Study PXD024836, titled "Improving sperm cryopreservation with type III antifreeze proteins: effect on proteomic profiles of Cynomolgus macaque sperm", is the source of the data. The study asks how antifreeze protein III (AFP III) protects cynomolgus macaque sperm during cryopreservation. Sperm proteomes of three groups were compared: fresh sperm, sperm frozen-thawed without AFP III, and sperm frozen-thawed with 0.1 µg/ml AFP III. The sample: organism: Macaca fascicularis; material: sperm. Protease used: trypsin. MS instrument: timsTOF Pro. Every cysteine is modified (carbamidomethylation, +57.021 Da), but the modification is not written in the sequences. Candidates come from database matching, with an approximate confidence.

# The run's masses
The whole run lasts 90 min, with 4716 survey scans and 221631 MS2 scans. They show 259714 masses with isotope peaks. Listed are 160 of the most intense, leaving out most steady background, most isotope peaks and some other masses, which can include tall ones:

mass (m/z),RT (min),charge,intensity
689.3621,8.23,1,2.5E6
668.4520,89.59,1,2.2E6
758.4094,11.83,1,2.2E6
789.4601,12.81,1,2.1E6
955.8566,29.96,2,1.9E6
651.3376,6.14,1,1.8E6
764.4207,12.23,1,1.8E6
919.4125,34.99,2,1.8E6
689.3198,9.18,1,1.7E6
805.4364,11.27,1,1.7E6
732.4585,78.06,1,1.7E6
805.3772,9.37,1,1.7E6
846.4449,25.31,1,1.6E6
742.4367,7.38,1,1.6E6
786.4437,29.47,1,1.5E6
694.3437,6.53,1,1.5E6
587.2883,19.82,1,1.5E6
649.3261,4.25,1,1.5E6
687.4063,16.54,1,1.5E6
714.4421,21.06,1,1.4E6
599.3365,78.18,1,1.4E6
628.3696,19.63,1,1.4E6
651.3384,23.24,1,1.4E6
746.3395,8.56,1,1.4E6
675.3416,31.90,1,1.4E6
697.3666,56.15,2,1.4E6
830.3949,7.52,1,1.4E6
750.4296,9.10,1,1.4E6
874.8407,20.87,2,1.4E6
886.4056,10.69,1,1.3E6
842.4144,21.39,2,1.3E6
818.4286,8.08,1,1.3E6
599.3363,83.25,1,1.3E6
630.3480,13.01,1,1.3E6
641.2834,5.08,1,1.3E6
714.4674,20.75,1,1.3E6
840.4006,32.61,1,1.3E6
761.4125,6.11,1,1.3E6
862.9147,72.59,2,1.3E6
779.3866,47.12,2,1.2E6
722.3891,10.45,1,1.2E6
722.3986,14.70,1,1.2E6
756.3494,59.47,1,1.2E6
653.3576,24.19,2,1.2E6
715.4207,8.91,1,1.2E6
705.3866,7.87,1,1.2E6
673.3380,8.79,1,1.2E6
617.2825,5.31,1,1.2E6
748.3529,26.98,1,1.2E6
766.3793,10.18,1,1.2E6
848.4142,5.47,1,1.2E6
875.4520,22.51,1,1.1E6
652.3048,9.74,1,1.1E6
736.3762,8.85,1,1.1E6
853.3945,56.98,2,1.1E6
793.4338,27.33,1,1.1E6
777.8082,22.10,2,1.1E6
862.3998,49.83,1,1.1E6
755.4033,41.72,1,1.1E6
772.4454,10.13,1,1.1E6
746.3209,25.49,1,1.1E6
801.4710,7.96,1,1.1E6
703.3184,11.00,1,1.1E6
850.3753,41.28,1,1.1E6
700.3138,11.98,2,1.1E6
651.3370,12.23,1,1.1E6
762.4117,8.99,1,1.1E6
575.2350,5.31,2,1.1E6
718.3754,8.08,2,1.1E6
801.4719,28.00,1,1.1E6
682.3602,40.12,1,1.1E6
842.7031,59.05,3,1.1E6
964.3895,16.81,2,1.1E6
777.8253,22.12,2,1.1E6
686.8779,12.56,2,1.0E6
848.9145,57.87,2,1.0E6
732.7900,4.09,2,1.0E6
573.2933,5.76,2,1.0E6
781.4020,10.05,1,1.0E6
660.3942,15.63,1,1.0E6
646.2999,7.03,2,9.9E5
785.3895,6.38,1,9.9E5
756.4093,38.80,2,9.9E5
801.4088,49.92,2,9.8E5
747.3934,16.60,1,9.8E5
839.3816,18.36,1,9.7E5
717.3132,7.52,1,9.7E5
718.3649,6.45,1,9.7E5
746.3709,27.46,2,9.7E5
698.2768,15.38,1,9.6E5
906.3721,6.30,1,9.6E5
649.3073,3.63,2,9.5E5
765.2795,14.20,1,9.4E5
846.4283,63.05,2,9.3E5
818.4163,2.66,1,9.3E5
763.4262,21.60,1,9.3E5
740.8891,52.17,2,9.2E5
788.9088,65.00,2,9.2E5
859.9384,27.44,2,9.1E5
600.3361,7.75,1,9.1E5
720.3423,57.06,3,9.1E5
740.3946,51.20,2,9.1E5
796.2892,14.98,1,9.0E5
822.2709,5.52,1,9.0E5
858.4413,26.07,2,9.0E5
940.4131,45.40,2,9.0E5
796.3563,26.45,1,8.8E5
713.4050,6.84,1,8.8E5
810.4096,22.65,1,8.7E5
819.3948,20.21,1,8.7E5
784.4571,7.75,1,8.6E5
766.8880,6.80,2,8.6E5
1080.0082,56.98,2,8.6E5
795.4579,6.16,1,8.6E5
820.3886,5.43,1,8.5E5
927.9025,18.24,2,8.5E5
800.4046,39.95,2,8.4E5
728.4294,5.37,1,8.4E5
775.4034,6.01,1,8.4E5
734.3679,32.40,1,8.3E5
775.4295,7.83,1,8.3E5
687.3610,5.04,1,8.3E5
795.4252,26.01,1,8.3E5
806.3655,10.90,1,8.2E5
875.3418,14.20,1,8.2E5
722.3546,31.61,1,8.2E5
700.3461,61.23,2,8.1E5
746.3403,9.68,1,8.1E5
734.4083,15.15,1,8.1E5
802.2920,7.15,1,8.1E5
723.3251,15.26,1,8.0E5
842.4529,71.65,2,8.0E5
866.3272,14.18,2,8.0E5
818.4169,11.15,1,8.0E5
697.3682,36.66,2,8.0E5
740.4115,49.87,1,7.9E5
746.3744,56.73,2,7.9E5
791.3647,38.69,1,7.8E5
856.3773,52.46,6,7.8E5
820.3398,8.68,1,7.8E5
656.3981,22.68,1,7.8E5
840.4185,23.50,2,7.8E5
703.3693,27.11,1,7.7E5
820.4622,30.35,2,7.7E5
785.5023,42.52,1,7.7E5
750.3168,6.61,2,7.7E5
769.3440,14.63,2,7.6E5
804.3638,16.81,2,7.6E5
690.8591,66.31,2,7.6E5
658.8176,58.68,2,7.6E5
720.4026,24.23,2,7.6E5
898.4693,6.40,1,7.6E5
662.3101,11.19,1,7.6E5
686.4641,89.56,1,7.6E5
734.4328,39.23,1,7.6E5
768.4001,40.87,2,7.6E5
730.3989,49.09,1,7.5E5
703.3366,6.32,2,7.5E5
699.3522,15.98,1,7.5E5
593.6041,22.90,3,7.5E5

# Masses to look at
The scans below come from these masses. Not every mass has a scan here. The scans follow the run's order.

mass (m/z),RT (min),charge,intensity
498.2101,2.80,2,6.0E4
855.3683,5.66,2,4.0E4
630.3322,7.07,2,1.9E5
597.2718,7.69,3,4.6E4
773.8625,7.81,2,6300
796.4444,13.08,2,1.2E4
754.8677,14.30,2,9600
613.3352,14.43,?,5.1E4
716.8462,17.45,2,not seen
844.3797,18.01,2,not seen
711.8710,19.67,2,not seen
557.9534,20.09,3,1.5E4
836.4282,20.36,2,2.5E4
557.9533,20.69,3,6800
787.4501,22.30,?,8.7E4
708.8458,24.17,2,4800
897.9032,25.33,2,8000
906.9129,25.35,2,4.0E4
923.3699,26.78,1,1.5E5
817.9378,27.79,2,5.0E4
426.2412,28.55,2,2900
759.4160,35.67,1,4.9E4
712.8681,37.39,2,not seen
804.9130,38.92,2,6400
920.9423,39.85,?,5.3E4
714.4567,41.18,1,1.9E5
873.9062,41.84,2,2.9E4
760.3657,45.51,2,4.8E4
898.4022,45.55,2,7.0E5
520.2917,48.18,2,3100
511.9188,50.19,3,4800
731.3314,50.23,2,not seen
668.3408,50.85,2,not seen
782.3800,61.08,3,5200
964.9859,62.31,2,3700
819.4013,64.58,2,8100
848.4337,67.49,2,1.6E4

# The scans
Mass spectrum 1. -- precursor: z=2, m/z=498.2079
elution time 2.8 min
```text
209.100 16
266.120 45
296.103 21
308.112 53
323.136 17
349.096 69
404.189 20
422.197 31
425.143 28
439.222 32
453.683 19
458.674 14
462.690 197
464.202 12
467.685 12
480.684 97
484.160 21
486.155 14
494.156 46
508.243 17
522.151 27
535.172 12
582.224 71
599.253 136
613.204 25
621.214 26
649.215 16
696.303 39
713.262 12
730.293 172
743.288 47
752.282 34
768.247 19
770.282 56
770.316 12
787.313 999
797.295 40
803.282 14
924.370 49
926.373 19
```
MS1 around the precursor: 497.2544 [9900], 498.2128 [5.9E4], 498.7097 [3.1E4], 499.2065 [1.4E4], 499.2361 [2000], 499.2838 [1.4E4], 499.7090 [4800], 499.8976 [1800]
Peptide: AHGMCYTR (confident)
Fragment ions: 209.100 -> b2 | 266.120 -> b3 | 349.096 -> int. GMC | 422.197 -> y3-17 | 425.143 -> int. CYT | 439.222 -> y3 | 453.683 -> y7-18^2+ | 462.690 -> y7^2+ | 486.155 -> int. HGMC | 582.224 -> y4-17 | 599.253 -> y4 | 713.262 -> y5-17 | 730.293 -> y5 | 770.282 -> y6-17 | 787.313 -> y6 | 803.282 -> b7-18 | 924.370 -> y7

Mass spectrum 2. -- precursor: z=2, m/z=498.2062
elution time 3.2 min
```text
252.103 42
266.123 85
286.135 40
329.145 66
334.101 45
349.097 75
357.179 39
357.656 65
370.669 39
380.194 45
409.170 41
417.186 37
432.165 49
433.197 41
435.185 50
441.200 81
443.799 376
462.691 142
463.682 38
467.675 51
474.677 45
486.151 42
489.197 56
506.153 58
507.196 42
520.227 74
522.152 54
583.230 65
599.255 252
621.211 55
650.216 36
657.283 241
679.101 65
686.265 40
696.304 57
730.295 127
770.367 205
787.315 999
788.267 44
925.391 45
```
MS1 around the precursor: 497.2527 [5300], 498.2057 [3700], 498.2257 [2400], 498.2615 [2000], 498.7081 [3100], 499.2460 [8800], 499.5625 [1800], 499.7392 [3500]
Same precursor as scan 1 and at about the same time. The peaks in common include scan 1's b3, y4, y5, y6 and y7^2+.
Peptide: AHGMCYTR (confident)
Fragment ions: 266.123 -> b3 | 349.097 -> int. GMC | 462.691 -> y7^2+ | 486.151 -> int. HGMC | 599.255 -> y4 | 730.295 -> y5 | 787.315 -> y6

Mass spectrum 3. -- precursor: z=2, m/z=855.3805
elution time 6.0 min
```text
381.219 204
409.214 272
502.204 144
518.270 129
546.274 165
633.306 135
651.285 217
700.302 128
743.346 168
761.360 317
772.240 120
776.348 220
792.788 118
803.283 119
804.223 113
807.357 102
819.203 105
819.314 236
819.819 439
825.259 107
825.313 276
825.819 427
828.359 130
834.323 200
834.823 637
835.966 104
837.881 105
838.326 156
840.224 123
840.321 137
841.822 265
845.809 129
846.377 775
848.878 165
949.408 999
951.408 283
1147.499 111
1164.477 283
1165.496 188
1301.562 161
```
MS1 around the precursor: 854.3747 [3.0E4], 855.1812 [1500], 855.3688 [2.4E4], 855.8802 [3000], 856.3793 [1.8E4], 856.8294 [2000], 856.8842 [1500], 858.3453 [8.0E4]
Peptide: GTHLHSQPSCSQQSR (likely)
Fragment ions: 381.219 -> a4 | 409.214 -> b4 | 518.270 -> y4 | 546.274 -> b5 | 633.306 -> b6 | 651.285 -> y11^2+ | 743.346 -> b7-18 | 761.360 -> b7 | 776.348 -> y13^2+ | 846.377 -> p-18^2+ | 949.408 -> y8 | 1147.499 -> y10-17 | 1164.477 -> y10 | 1301.562 -> y11

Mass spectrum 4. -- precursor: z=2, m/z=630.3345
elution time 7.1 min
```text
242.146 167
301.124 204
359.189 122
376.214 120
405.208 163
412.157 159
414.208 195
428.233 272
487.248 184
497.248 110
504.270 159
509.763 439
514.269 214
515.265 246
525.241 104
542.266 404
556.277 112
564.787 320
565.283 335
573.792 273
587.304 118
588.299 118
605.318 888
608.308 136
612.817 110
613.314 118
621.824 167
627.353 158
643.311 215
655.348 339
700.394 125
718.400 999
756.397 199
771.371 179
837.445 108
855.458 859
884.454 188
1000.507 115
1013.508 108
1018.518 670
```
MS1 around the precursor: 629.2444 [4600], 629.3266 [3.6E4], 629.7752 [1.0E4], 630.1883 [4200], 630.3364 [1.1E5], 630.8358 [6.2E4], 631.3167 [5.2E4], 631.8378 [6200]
Peptide: IQYHLTQQTK (confident)
Fragment ions: 242.146 -> b2 | 301.124 -> int. YH | 359.189 -> y3-17 | 376.214 -> y3 | 405.208 -> b3 | 414.208 -> int. YHL | 428.233 -> y7^2+ | 487.248 -> y4-17 | 504.270 -> y4 | 509.763 -> y8^2+ | 514.269 -> a4 | 525.241 -> b4-17 | 542.266 -> b4 | 564.787 -> y9-18^2+ | 565.283 -> y9-17^2+ | 573.792 -> y9^2+ | 587.304 -> y5-18 | 605.318 -> y5 | 621.824 -> p-17^2+ | 627.353 -> a5 | 655.348 -> b5 | 700.394 -> y6-18 | 718.400 -> y6 | 756.397 -> b6 | 837.445 -> y7-18 | 855.458 -> y7 | 884.454 -> b7 | 1000.507 -> y8-18 | 1018.518 -> y8

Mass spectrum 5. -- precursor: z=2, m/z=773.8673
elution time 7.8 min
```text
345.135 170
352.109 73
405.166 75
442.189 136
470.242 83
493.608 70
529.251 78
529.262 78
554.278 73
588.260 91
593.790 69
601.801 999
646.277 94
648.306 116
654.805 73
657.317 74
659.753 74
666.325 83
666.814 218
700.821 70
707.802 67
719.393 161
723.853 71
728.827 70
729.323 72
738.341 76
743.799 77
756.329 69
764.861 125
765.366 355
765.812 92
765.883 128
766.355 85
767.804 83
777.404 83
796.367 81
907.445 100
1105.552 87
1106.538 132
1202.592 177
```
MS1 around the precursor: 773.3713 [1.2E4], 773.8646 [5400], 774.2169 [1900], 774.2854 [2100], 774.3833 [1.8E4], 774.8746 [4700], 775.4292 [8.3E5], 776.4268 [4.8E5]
Peptide: TNEPPTGMHANLHK (probable)
Fragment ions: 345.135 -> b3 | 442.189 -> b4 | 601.801 -> y11^2+ | 657.317 -> y12-18^2+ | 666.325 -> y12^2+ | 700.821 -> b13^2+ | 719.393 -> y6 | 764.861 -> p-18^2+ | 765.366 -> p-17^2+ | 907.445 -> y8 | 1105.552 -> y10 | 1202.592 -> y11

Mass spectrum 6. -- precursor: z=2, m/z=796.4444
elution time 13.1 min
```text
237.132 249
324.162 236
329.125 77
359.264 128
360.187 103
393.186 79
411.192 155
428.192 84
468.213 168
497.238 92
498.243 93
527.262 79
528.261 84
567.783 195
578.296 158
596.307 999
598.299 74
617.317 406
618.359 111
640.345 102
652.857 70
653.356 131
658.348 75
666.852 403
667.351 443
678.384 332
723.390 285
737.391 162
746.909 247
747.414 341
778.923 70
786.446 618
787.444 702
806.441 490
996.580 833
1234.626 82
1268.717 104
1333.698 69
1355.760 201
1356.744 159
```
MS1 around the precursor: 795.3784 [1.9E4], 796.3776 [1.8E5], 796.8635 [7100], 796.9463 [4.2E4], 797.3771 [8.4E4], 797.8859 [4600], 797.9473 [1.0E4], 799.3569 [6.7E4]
Peptide: VHSSGKPIPACVVLK (confident)
Fragment ions: 237.132 -> b2 | 324.162 -> b3 | 329.125 -> int. PAC | 359.264 -> y3 | 393.186 -> b4-18 | 411.192 -> b4 | 428.192 -> int. PACV | 468.213 -> b5 | 527.262 -> int. PACVV | 567.783 -> b11^2+ | 578.296 -> b6-18 | 596.307 -> b6 | 617.317 -> b12^2+ | 618.359 -> y5 | 640.345 -> int. PACVVL | 666.852 -> b13^2+ | 667.351 -> b13^2+ M+1 | 678.384 -> y13^2+ | 723.390 -> b14^2+ | 746.909 -> y14^2+ | 747.414 -> y14^2+ M+1 | 786.446 -> y7 | 787.444 -> p-18^2+ | 806.441 -> b8 | 996.580 -> y9 | 1268.717 -> y12 | 1355.760 -> y13

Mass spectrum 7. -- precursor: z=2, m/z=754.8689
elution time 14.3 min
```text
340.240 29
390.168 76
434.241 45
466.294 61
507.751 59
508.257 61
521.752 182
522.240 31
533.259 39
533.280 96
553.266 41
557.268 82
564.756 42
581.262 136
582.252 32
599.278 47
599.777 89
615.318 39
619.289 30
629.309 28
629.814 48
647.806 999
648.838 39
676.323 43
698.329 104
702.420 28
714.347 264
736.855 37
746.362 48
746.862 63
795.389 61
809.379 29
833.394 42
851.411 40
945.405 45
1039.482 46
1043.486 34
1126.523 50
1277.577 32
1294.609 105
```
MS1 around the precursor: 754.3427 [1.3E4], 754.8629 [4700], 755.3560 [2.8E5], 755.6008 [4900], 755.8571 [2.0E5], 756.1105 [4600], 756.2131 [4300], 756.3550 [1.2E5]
Peptide: LTPASSTHPNLHAY (confident)
Fragment ions: 390.168 -> y3 | 533.280 -> int. PNLHA | 581.262 -> int. PASSTH | 599.278 -> y11^2+ | 647.806 -> y12^2+ | 698.329 -> y13^2+ | 714.347 -> y6 | 746.362 -> p-17^2+ | 746.862 -> p-17^2+ M+1 | 795.389 -> b8 | 851.411 -> y7 | 1039.482 -> y9 | 1126.523 -> y10 | 1277.577 -> y12-17 | 1294.609 -> y12

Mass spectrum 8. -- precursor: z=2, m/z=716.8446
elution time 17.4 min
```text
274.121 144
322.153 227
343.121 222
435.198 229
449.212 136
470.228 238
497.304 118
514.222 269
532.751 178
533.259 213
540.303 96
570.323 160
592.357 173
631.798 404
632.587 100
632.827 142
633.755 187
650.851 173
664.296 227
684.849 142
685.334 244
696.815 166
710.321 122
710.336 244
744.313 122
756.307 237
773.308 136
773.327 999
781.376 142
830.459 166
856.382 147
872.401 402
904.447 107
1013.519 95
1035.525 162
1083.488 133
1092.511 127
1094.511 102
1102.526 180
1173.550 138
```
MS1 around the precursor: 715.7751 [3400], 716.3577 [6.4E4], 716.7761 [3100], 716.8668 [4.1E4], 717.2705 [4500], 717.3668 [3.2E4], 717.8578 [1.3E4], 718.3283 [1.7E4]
Peptide: GLYNLVGHQEM[Oxidation]R (probable)
Fragment ions: 322.153 -> y2 | 631.798 -> y10^2+ | 756.307 -> y6-17 | 773.327 -> y6 | 872.401 -> y7 | 1094.511 -> b10-17

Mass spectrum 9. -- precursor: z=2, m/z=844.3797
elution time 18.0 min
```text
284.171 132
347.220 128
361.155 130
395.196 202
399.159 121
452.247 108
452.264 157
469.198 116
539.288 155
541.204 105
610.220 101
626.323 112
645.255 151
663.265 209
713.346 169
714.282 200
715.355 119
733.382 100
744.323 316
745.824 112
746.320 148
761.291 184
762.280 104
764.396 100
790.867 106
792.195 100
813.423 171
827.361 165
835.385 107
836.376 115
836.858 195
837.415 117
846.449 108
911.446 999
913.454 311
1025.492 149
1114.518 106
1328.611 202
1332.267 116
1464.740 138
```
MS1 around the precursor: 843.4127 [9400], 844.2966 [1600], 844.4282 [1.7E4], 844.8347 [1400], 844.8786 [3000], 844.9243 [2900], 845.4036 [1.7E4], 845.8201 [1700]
Peptide: SLCNTSNPTSSSPAHK (confident)
Fragment ions: 284.171 -> y2 | 361.155 -> b3 | 452.264 -> y4 | 539.288 -> y5 | 626.323 -> y6 | 645.255 -> b6-18 | 663.265 -> b6 | 713.346 -> y7 | 744.323 -> y14^2+ | 835.385 -> p-18^2+ | 911.446 -> y9 | 1025.492 -> y10

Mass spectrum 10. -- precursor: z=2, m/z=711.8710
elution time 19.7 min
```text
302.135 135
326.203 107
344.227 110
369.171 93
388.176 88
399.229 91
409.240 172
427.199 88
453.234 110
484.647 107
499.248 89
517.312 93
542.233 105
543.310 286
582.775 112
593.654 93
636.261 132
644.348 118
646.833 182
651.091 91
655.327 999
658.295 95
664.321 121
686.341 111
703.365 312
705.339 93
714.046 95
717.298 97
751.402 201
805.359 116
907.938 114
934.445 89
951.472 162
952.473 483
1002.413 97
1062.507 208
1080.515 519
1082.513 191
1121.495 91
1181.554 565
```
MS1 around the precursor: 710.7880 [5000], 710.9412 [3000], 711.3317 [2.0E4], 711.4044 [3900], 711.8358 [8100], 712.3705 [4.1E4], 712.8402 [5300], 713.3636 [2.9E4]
Peptide: LKTEAELNDYVK (confident)
Fragment ions: 302.135 -> int. TEA | 326.203 -> b3-17 | 409.240 -> y3 | 499.248 -> b9-17^2+ | 543.310 -> b5 | 582.775 -> y10-17^2+ | 646.833 -> y11-17^2+ | 655.327 -> y11^2+ | 703.365 -> p-17^2+ | 751.402 -> y6 | 934.445 -> y8-17 | 951.472 -> y8 | 1062.507 -> y9-18 | 1080.515 -> y9 | 1181.554 -> y10

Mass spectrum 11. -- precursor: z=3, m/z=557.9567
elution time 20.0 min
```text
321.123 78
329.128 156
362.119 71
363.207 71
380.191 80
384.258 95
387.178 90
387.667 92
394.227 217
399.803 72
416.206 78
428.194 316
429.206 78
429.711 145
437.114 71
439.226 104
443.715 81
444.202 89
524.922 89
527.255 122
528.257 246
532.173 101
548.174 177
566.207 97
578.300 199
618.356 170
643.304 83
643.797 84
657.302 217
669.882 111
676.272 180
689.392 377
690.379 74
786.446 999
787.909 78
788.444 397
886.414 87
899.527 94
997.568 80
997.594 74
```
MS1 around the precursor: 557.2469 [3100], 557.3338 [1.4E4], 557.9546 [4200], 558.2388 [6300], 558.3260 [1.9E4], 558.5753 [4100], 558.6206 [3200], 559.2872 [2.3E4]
Peptide: VHS[Phospho]SGKPIPACVVLK (possible); or VHSS[Phospho]GKPIPACVVLK (unlikely)
Positional isomers that this scan does not fully resolve.
Fragment ions, assuming the first: 428.194 -> int. PACV | 443.715 -> b8^2+ | 548.174 -> b5 | 578.300 -> b6-98 | 618.356 -> y5 | 657.302 -> b12^2+ | 676.272 -> b6 | 689.392 -> y6 | 786.446 -> y7 | 788.444 -> b8-98 | 886.414 -> b8 | 899.527 -> y8

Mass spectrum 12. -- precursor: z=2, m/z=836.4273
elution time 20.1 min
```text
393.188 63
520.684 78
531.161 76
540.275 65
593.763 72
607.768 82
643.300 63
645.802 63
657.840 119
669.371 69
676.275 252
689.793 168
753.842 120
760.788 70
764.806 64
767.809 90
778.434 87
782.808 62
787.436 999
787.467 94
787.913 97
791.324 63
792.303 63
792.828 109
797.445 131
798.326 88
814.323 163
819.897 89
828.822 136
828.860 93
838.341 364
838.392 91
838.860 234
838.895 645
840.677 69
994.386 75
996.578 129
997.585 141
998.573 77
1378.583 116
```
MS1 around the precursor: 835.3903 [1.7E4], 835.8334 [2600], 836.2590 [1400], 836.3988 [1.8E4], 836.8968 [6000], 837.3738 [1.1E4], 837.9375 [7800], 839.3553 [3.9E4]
Peptide: VHSS[Phospho]GKPIPACVVLK (unlikely); or VHS[Phospho]SGKPIPACVVLK (unlikely)
Positional isomers that this scan does not fully resolve.
Fragment ions, assuming the first: 393.188 -> b4-98 | 607.768 -> b11^2+ | 657.840 -> b13-98^2+ | 669.371 -> y13-98^2+ | 676.275 -> b6 | 787.436 -> p-98^2+ | 996.578 -> y9 | 997.585 -> y9 M+1

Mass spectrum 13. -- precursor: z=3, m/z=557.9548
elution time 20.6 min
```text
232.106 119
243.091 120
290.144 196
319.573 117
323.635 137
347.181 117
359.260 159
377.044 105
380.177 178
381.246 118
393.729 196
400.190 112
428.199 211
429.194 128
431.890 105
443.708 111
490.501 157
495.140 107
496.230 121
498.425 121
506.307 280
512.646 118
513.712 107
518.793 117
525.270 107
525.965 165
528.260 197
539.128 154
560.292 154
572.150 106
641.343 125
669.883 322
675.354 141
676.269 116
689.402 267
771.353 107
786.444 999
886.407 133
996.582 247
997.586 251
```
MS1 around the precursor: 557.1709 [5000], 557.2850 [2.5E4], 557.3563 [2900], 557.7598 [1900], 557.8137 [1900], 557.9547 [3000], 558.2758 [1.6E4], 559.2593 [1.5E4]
Peptide: VHS[Phospho]SGKPIPACVVLK (unlikely); or VHSS[Phospho]GKPIPACVVLK (unlikely)
Positional isomers that this scan does not fully resolve.
Fragment ions, assuming the first: 359.260 -> y3 | 393.729 -> y7^2+ | 443.708 -> b8^2+ | 675.354 -> b7-98 | 676.269 -> b6 | 689.402 -> y6 | 786.444 -> y7 | 886.407 -> b8 | 996.582 -> y9 | 997.586 -> y9 M+1

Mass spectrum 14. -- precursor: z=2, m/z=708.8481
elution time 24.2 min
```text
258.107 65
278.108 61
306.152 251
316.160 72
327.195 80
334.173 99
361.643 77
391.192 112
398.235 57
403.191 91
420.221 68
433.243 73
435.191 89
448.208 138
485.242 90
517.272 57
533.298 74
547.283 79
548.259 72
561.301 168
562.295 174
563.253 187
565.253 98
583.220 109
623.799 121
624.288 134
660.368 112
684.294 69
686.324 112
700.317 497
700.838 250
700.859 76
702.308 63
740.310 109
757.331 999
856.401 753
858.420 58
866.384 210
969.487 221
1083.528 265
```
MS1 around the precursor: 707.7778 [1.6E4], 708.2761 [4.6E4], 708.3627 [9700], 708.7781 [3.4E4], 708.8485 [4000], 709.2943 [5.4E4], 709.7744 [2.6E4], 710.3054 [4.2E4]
Compared with scan 8, this peptide measures about 15.99 Da lighter. Shifted by that mass, divided by the ion's charge: scan 8's y2 to 306.152, y6 to 757.331, y7 to 856.401, y10^2+ to 623.799.
Peptide: GLYNLVGHQEMR (confident)
Fragment ions: 258.107 -> int. QE | 306.152 -> y2 | 316.160 -> b3-18 | 334.173 -> b3 | 391.192 -> int. LYN | 420.221 -> a4 | 435.191 -> y3 | 448.208 -> b4 | 485.242 -> y8^2+ | 561.301 -> b5 | 563.253 -> y4 | 623.799 -> y10^2+ | 660.368 -> b6 | 700.317 -> y5 | 740.310 -> y6-17 | 757.331 -> y6 | 856.401 -> y7 | 969.487 -> y8 | 1083.528 -> y9

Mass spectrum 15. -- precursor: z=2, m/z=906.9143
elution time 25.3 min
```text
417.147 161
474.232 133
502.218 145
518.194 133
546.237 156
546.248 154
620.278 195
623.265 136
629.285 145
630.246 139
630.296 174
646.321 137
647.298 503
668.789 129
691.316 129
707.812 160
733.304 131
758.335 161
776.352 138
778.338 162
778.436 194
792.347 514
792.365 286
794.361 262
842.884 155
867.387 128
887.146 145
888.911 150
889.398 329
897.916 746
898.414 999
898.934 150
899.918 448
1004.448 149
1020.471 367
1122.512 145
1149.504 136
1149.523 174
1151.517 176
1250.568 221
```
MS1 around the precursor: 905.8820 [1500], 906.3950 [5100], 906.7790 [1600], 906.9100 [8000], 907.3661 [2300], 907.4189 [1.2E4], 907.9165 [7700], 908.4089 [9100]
Peptide: QLGTYTEDITACGQQK (probable)
Fragment ions: 502.218 -> y9-17^2+ | 546.248 -> b5-17 | 620.278 -> y5 | 646.321 -> b6-18 | 647.298 -> b6-17 | 691.316 -> y6 | 776.352 -> b7-17 | 792.365 -> y7 | 842.884 -> y15^2+ | 897.916 -> p-18^2+ | 898.414 -> p-17^2+ | 1004.448 -> b9-17 | 1020.471 -> y9 | 1122.512 -> b10 | 1149.523 -> y10 | 1250.568 -> y11

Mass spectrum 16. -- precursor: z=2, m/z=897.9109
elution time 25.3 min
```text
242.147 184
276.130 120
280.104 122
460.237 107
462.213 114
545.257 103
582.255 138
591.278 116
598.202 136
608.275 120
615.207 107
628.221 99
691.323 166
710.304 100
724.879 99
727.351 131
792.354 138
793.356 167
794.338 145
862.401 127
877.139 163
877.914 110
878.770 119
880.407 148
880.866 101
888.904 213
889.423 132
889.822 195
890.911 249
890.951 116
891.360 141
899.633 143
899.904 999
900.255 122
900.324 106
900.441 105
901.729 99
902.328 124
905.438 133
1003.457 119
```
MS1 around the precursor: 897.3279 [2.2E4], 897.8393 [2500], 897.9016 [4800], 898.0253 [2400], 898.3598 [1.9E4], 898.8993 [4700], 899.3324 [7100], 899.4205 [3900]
Peptide: QLGTYT[Dehydrated]EDITACGQQK (unlikely); or QLGTYTED[Dehydrated]ITACGQQK (unlikely); or QLGT[Dehydrated]YTEDITACGQQK (unlikely); or QLGTYTE[Dehydrated]DITACGQQK (unlikely)
Positional isomers that this scan does not fully resolve.
Fragment ions, assuming the first: 242.147 -> b2 | 792.354 -> y7 | 888.904 -> p-18^2+ | 905.438 -> y8 | 1003.457 -> b9

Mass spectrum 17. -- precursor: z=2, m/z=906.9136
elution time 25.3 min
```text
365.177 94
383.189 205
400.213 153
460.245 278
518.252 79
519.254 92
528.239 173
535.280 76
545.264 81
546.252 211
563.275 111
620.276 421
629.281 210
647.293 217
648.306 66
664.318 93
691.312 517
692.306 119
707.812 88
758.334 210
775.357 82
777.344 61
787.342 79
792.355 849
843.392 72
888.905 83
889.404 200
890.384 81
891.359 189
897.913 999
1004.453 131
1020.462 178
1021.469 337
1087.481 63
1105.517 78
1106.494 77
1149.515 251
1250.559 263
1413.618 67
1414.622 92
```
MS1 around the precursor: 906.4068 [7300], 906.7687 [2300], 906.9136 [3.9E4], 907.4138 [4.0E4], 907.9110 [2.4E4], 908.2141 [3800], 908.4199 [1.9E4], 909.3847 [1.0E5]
The same precursor as scan 15 and at about the same time. Shared peaks include scan 15's y5, y6, y7, y9, y10 and y11.
Peptide: QLGTYTEDITACGQQK (confident)
Fragment ions: 383.189 -> b4-17 | 400.213 -> b4 | 460.245 -> y4 | 535.280 -> a5 | 545.264 -> b5-18 | 546.252 -> b5-17 | 563.275 -> b5 | 620.276 -> y5 | 647.293 -> b6-17 | 664.318 -> b6 | 691.312 -> y6 | 775.357 -> b7-18 | 777.344 -> y14-18^2+ | 792.355 -> y7 | 890.384 -> b8-18 | 891.359 -> b8-17 | 897.913 -> p-18^2+ | 1004.453 -> b9-17 | 1020.462 -> y9 | 1021.469 -> b9 | 1149.515 -> y10 | 1250.559 -> y11 | 1413.618 -> y12 | 1414.622 -> y12 M+1

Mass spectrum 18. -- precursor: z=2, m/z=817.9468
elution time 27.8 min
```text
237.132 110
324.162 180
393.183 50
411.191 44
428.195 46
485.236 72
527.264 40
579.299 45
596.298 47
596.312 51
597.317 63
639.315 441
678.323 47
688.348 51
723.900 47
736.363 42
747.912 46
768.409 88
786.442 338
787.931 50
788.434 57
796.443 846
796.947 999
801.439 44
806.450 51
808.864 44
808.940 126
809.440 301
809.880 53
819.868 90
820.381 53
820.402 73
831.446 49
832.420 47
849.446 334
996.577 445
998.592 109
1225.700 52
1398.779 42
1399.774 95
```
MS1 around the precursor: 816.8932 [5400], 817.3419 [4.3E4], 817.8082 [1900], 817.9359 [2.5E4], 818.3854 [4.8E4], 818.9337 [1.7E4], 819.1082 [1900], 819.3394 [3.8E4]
Relative to scan 6, this peptide measures about 43.00 Da heavier. Recurring here: scan 6's b2, b3, b4, y7 and y9. Moved by the same mass, divided by the ion's charge: that scan's b6 to 639.315, b8 to 849.446, b13^2+ to 688.348, y14^2+ to 768.409.
Peptide: VHSSGK[Carbamyl]PIPACVVLK (probable)
Fragment ions: 237.132 -> b2 | 324.162 -> b3 | 393.183 -> b4-18 | 411.191 -> b4 | 639.315 -> b6 | 688.348 -> b13^2+ | 736.363 -> b7 | 768.409 -> y14^2+ | 786.442 -> y7 | 808.940 -> p-18^2+ | 809.440 -> p-17^2+ | 832.420 -> b8-17 | 849.446 -> b8 | 996.577 -> y9

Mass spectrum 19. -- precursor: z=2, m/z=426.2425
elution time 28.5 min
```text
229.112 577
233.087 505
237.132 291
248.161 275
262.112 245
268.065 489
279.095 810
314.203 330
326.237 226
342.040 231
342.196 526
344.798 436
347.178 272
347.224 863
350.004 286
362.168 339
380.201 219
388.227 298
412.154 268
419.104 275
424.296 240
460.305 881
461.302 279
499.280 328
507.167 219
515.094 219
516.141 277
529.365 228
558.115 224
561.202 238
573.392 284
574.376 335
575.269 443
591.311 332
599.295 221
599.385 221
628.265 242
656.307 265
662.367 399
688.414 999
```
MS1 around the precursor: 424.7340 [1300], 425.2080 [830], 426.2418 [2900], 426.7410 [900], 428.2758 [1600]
Peptide: YDILVTK (confident)
Fragment ions: 248.161 -> y2 | 279.095 -> b2 | 314.203 -> int. LVT | 326.237 -> int. ILV | 342.196 -> int. DIL | 347.224 -> y3 | 460.305 -> y4 | 573.392 -> y5 | 688.414 -> y6

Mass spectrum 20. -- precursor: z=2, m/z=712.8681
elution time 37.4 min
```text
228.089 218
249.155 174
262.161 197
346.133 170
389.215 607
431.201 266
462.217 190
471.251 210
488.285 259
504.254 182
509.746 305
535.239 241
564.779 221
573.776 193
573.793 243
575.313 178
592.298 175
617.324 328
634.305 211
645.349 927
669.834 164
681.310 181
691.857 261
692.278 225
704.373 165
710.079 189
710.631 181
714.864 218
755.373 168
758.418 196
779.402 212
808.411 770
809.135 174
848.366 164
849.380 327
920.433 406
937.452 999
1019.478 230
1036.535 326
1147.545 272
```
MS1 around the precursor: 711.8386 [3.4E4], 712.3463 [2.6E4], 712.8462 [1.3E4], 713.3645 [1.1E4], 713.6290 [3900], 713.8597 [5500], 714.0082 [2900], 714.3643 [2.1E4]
Peptide: LFQVEYAQEAVK (probable)
Fragment ions: 389.215 -> b3 | 471.251 -> b4-17 | 488.285 -> b4 | 573.793 -> y10-18^2+ | 617.324 -> b5 | 645.349 -> y6 | 808.411 -> y7 | 920.433 -> y8-17 | 937.452 -> y8 | 1036.535 -> y9 | 1147.545 -> y10-17

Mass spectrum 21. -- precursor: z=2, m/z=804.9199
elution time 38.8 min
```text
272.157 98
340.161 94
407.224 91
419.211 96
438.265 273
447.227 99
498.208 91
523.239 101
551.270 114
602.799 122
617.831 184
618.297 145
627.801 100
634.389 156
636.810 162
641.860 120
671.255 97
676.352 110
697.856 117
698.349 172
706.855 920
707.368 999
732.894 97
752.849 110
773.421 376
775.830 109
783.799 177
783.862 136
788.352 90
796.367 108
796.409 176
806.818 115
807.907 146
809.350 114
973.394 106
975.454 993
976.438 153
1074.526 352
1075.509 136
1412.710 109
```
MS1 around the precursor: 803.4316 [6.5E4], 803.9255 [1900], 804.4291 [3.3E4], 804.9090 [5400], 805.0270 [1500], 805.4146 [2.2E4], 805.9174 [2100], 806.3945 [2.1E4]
Peptide: PVPQLVPETEDEKK (possible)
Fragment ions: 438.265 -> int. VPQL | 634.389 -> b6 | 697.856 -> y12-18^2+ | 698.349 -> y12-17^2+ | 706.855 -> y12^2+ | 796.409 -> p-17^2+ | 975.454 -> y8 | 1074.526 -> y9 | 1412.710 -> y12

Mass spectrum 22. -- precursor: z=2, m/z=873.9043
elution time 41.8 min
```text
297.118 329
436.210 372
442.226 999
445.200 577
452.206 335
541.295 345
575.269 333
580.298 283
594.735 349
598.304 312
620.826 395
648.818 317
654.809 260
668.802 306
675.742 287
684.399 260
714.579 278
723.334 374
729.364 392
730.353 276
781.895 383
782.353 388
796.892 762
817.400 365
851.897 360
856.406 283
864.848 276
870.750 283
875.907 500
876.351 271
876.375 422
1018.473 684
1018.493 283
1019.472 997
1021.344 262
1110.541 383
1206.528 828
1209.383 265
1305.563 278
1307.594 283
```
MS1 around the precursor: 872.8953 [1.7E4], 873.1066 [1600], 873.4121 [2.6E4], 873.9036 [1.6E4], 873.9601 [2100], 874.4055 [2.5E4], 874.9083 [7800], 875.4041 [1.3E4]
Peptide: ALAGEVGMSNELDDVAR (probable)
Fragment ions: 442.226 -> b5 | 541.295 -> b6 | 575.269 -> y5 | 817.400 -> y7 | 1018.473 -> y9 | 1206.528 -> y11

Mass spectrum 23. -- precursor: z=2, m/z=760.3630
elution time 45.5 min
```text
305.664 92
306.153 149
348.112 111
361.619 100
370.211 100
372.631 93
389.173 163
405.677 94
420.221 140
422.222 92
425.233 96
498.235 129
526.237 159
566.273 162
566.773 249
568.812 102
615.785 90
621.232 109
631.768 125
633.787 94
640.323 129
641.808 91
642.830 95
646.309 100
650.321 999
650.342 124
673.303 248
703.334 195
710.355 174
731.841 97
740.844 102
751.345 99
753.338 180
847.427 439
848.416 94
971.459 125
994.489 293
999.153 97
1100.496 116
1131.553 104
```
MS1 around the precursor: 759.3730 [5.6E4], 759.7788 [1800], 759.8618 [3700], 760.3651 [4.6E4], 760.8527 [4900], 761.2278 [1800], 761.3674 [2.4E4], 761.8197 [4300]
Peptide: GYPAHFGQLECLK (confident)
Fragment ions: 306.153 -> int. PAH | 389.173 -> b4 | 420.221 -> y3 | 526.237 -> b5 | 566.273 -> y9^2+ | 641.808 -> y11-17^2+ | 650.321 -> y11^2+ | 673.303 -> b6 | 731.841 -> y12^2+ | 751.345 -> p-18^2+ | 847.427 -> y7 | 971.459 -> b9 | 994.489 -> y8 | 1100.496 -> b10 | 1131.553 -> y9

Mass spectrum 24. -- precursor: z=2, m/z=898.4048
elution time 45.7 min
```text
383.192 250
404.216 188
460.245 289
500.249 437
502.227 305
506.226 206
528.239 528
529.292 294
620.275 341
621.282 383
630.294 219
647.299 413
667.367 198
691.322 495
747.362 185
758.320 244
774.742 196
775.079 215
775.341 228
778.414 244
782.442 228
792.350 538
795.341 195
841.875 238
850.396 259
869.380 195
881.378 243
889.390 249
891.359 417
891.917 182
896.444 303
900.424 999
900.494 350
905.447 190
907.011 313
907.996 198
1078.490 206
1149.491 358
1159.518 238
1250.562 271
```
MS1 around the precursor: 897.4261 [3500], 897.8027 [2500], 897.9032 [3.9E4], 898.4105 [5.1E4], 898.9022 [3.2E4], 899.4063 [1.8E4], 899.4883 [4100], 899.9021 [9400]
Against scan 17, this peptide measures about 17.02 Da lighter. Recurring here: that scan's y4, y5, y6, y7, y10 and y11. Shifted by that mass: scan 17's b4 to 383.192, b6 to 647.299.
Peptide: [Gln->pyro-Glu]-QLGTYTEDITACGQQK (probable)
Fragment ions: 383.192 -> b4 | 460.245 -> y4 | 502.227 -> y9-17^2+ | 528.239 -> b5-18 | 620.275 -> y5 | 647.299 -> b6 | 691.322 -> y6 | 758.320 -> b7-18 | 775.341 -> y7-17 | 792.350 -> y7 | 889.390 -> p-18^2+ | 891.359 -> b8 | 905.447 -> y8 | 1149.491 -> y10 | 1159.518 -> b11-17 | 1250.562 -> y11

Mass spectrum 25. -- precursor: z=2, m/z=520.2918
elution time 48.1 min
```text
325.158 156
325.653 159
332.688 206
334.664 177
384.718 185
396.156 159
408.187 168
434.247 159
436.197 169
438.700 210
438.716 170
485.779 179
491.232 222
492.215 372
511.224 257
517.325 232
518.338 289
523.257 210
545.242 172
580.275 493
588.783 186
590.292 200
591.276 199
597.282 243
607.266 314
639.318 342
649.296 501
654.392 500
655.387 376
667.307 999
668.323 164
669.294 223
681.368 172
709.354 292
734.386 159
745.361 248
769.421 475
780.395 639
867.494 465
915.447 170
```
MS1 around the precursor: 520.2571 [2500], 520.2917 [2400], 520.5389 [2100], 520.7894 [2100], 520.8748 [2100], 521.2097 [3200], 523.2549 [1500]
Peptide: ATVNHGSIIK (confident)
Fragment ions: 325.158 -> b7-18^2+ | 384.718 -> y7^2+ | 396.156 -> int. NHGS | 434.247 -> y8^2+ | 517.325 -> y5 | 523.257 -> b5 | 580.275 -> b6 | 639.318 -> a7 | 649.296 -> b7-18 | 654.392 -> y6 | 667.307 -> b7 | 780.395 -> b8 | 867.494 -> y8

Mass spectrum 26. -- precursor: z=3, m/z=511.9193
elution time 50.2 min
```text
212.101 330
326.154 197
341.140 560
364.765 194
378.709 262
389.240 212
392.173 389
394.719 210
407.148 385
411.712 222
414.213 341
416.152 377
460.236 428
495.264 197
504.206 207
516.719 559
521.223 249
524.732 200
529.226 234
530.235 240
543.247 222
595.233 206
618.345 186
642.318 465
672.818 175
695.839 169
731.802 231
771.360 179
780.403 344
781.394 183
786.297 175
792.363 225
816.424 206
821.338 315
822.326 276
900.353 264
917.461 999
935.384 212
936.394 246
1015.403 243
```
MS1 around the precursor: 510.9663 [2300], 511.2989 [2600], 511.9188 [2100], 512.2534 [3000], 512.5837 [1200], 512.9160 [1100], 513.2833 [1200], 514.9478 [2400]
Peptide: PNEYIHYDLLEK (confident)
Fragment ions: 212.101 -> b2 | 341.140 -> b3 | 389.240 -> y3 | 416.152 -> int. HYD | 504.206 -> b4 | 516.719 -> b8^2+ | 543.247 -> int. EYIH | 780.403 -> y6 | 917.461 -> y7 | 1015.403 -> b8-17

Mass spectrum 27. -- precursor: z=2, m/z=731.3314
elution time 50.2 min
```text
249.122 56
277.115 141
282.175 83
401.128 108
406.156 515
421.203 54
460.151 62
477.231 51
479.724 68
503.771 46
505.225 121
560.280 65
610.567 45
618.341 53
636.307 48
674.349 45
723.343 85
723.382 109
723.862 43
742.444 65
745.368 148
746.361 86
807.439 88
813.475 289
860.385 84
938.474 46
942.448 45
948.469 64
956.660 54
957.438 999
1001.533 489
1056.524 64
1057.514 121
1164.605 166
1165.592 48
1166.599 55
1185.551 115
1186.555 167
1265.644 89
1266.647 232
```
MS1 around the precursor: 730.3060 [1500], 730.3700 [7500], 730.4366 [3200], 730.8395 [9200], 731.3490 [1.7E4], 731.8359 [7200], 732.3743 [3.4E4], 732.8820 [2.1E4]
Peptide: FEEVPDYMYLR (confident)
Fragment ions: 249.122 -> a2 | 277.115 -> b2 | 406.156 -> b3 | 477.231 -> a4 | 505.225 -> b4 | 745.368 -> y5 | 860.385 -> y6 | 957.438 -> y7 | 1185.551 -> y9 | 1186.555 -> y9 M+1

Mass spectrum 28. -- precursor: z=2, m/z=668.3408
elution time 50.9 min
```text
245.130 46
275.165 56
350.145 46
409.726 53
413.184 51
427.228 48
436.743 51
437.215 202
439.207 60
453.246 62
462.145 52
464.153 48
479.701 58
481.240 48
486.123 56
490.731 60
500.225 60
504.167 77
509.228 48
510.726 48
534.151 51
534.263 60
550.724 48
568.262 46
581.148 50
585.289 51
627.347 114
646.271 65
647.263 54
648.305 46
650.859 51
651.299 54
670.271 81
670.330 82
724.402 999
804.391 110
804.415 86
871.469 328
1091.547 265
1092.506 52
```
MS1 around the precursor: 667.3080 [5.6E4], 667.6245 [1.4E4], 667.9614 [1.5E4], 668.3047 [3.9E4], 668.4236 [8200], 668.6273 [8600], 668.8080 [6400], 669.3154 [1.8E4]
Peptide: MLGYFPTTIHR (probable)
Fragment ions: 245.130 -> b2 | 427.228 -> y7-18^2+ | 481.240 -> int. LGYF | 627.347 -> y5 | 724.402 -> y6 | 871.469 -> y7 | 1091.547 -> y9

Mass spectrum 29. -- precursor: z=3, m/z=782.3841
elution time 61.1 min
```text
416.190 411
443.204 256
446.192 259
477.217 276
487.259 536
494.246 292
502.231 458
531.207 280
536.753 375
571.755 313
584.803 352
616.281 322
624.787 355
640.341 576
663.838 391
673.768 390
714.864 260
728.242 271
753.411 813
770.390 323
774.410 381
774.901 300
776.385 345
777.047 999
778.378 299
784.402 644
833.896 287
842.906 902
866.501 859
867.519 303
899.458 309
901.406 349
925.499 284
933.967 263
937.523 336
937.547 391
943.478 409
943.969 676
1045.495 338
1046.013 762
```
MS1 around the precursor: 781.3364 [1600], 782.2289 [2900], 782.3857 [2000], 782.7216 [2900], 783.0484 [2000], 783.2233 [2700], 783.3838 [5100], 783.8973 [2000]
Peptide: QQGFSLEQTSAACALLQDLHK (probable)
Fragment ions: 416.190 -> int. ACAL | 443.204 -> b4-18 | 531.207 -> b5-17 | 584.803 -> y10^2+ | 640.341 -> y5 | 663.838 -> y12^2+ | 753.411 -> y6 | 776.385 -> p-18^3+ | 778.378 -> y14^2+ | 833.896 -> y15-18^2+ | 842.906 -> y15^2+ | 866.501 -> y7 | 899.458 -> y16^2+ | 901.406 -> b8-17 | 933.967 -> y17-18^2+ | 937.547 -> y8

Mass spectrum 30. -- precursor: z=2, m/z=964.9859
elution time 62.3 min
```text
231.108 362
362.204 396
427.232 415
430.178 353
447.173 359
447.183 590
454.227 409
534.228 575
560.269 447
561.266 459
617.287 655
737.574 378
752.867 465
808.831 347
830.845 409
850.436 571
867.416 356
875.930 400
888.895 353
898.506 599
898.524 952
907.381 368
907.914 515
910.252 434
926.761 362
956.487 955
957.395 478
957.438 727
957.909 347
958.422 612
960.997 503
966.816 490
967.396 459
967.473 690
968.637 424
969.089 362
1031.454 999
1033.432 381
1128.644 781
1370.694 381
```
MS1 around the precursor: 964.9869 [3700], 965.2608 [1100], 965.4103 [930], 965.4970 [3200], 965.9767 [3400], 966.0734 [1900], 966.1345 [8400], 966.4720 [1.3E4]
Peptide: MVSELGGEEVGPLELEIK (possible)
Fragment ions: 447.183 -> b4 | 560.269 -> b5 | 617.287 -> b6 | 898.524 -> y8 | 956.487 -> p-17^2+ | 1031.454 -> b10

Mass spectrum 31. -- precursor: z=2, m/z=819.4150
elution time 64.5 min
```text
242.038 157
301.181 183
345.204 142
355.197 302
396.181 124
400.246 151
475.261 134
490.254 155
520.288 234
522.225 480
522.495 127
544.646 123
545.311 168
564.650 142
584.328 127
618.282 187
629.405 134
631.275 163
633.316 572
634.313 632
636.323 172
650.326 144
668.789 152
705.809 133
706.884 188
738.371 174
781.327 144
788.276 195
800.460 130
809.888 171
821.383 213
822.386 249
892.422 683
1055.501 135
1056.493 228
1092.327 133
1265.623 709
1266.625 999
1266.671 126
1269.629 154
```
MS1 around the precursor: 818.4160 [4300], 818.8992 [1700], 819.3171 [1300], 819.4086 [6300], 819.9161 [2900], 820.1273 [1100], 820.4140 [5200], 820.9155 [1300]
Peptide: ASTLPLYAWINTCK (probable)
Fragment ions: 355.197 -> b4-18 | 522.225 -> y4 | 618.282 -> y5-17 | 633.316 -> y10^2+ | 821.383 -> y6 | 892.422 -> y7 | 1055.501 -> y8 | 1265.623 -> y10 | 1266.625 -> y10 M+1

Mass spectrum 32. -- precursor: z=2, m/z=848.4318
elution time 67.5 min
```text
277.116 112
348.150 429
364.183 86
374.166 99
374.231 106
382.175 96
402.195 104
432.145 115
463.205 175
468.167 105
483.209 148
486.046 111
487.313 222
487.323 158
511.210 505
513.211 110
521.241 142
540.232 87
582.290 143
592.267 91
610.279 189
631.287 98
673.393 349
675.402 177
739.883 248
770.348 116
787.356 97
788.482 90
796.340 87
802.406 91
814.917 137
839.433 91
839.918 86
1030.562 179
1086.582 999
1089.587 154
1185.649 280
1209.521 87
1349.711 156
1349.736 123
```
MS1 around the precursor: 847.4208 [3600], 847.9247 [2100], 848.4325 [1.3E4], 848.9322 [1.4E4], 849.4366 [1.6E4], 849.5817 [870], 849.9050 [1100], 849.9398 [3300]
Peptide: AFEYVGENIWLGGIK (probable)
Fragment ions: 277.116 -> int. FE | 348.150 -> b3 | 374.231 -> y4 | 487.323 -> y5 | 511.210 -> b4 | 592.267 -> b5-18 | 610.279 -> b5 | 673.393 -> y6 | 796.340 -> b7 | 839.433 -> p-18^2+ | 839.918 -> p-17^2+ | 1086.582 -> y10 | 1185.649 -> y11

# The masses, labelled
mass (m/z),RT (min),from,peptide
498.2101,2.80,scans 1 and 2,AHGMCYTR
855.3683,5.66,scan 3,GTHLHSQPSCSQQSR (uncertain)
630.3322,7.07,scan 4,IQYHLTQQTK
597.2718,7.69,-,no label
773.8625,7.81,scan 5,TNEPPTGMHANLHK
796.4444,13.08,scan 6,VHSSGKPIPACVVLK
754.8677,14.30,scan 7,LTPASSTHPNLHAY
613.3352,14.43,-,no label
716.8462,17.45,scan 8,GLYNLVGHQEM[Oxidation]R
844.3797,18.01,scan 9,SLCNTSNPTSSSPAHK
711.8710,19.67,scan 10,LKTEAELNDYVK
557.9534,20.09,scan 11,VHS[Phospho]SGKPIPACVVLK (only a guess)
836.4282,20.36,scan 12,VHSS[Phospho]GKPIPACVVLK (only a guess)
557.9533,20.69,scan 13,VHS[Phospho]SGKPIPACVVLK (only a guess)
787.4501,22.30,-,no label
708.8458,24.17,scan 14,GLYNLVGHQEMR
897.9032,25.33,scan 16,QLGTYT[Dehydrated]EDITACGQQK (only a guess)
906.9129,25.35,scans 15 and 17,QLGTYTEDITACGQQK
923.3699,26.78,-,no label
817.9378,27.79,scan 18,VHSSGK[Carbamyl]PIPACVVLK
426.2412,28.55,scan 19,YDILVTK
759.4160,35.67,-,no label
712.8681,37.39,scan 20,LFQVEYAQEAVK
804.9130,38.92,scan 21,PVPQLVPETEDEKK (uncertain)
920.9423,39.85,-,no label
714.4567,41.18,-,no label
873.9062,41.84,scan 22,ALAGEVGMSNELDDVAR
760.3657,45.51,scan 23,GYPAHFGQLECLK
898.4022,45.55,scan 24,[Gln->pyro-Glu]-QLGTYTEDITACGQQK
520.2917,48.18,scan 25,ATVNHGSIIK
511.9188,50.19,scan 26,PNEYIHYDLLEK
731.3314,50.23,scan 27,FEEVPDYMYLR
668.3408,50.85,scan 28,MLGYFPTTIHR
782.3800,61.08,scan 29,QQGFSLEQTSAACALLQDLHK
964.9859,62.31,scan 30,MVSELGGEEVGPLELEIK (uncertain)
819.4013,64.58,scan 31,ASTLPLYAWINTCK
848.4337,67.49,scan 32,AFEYVGENIWLGGIK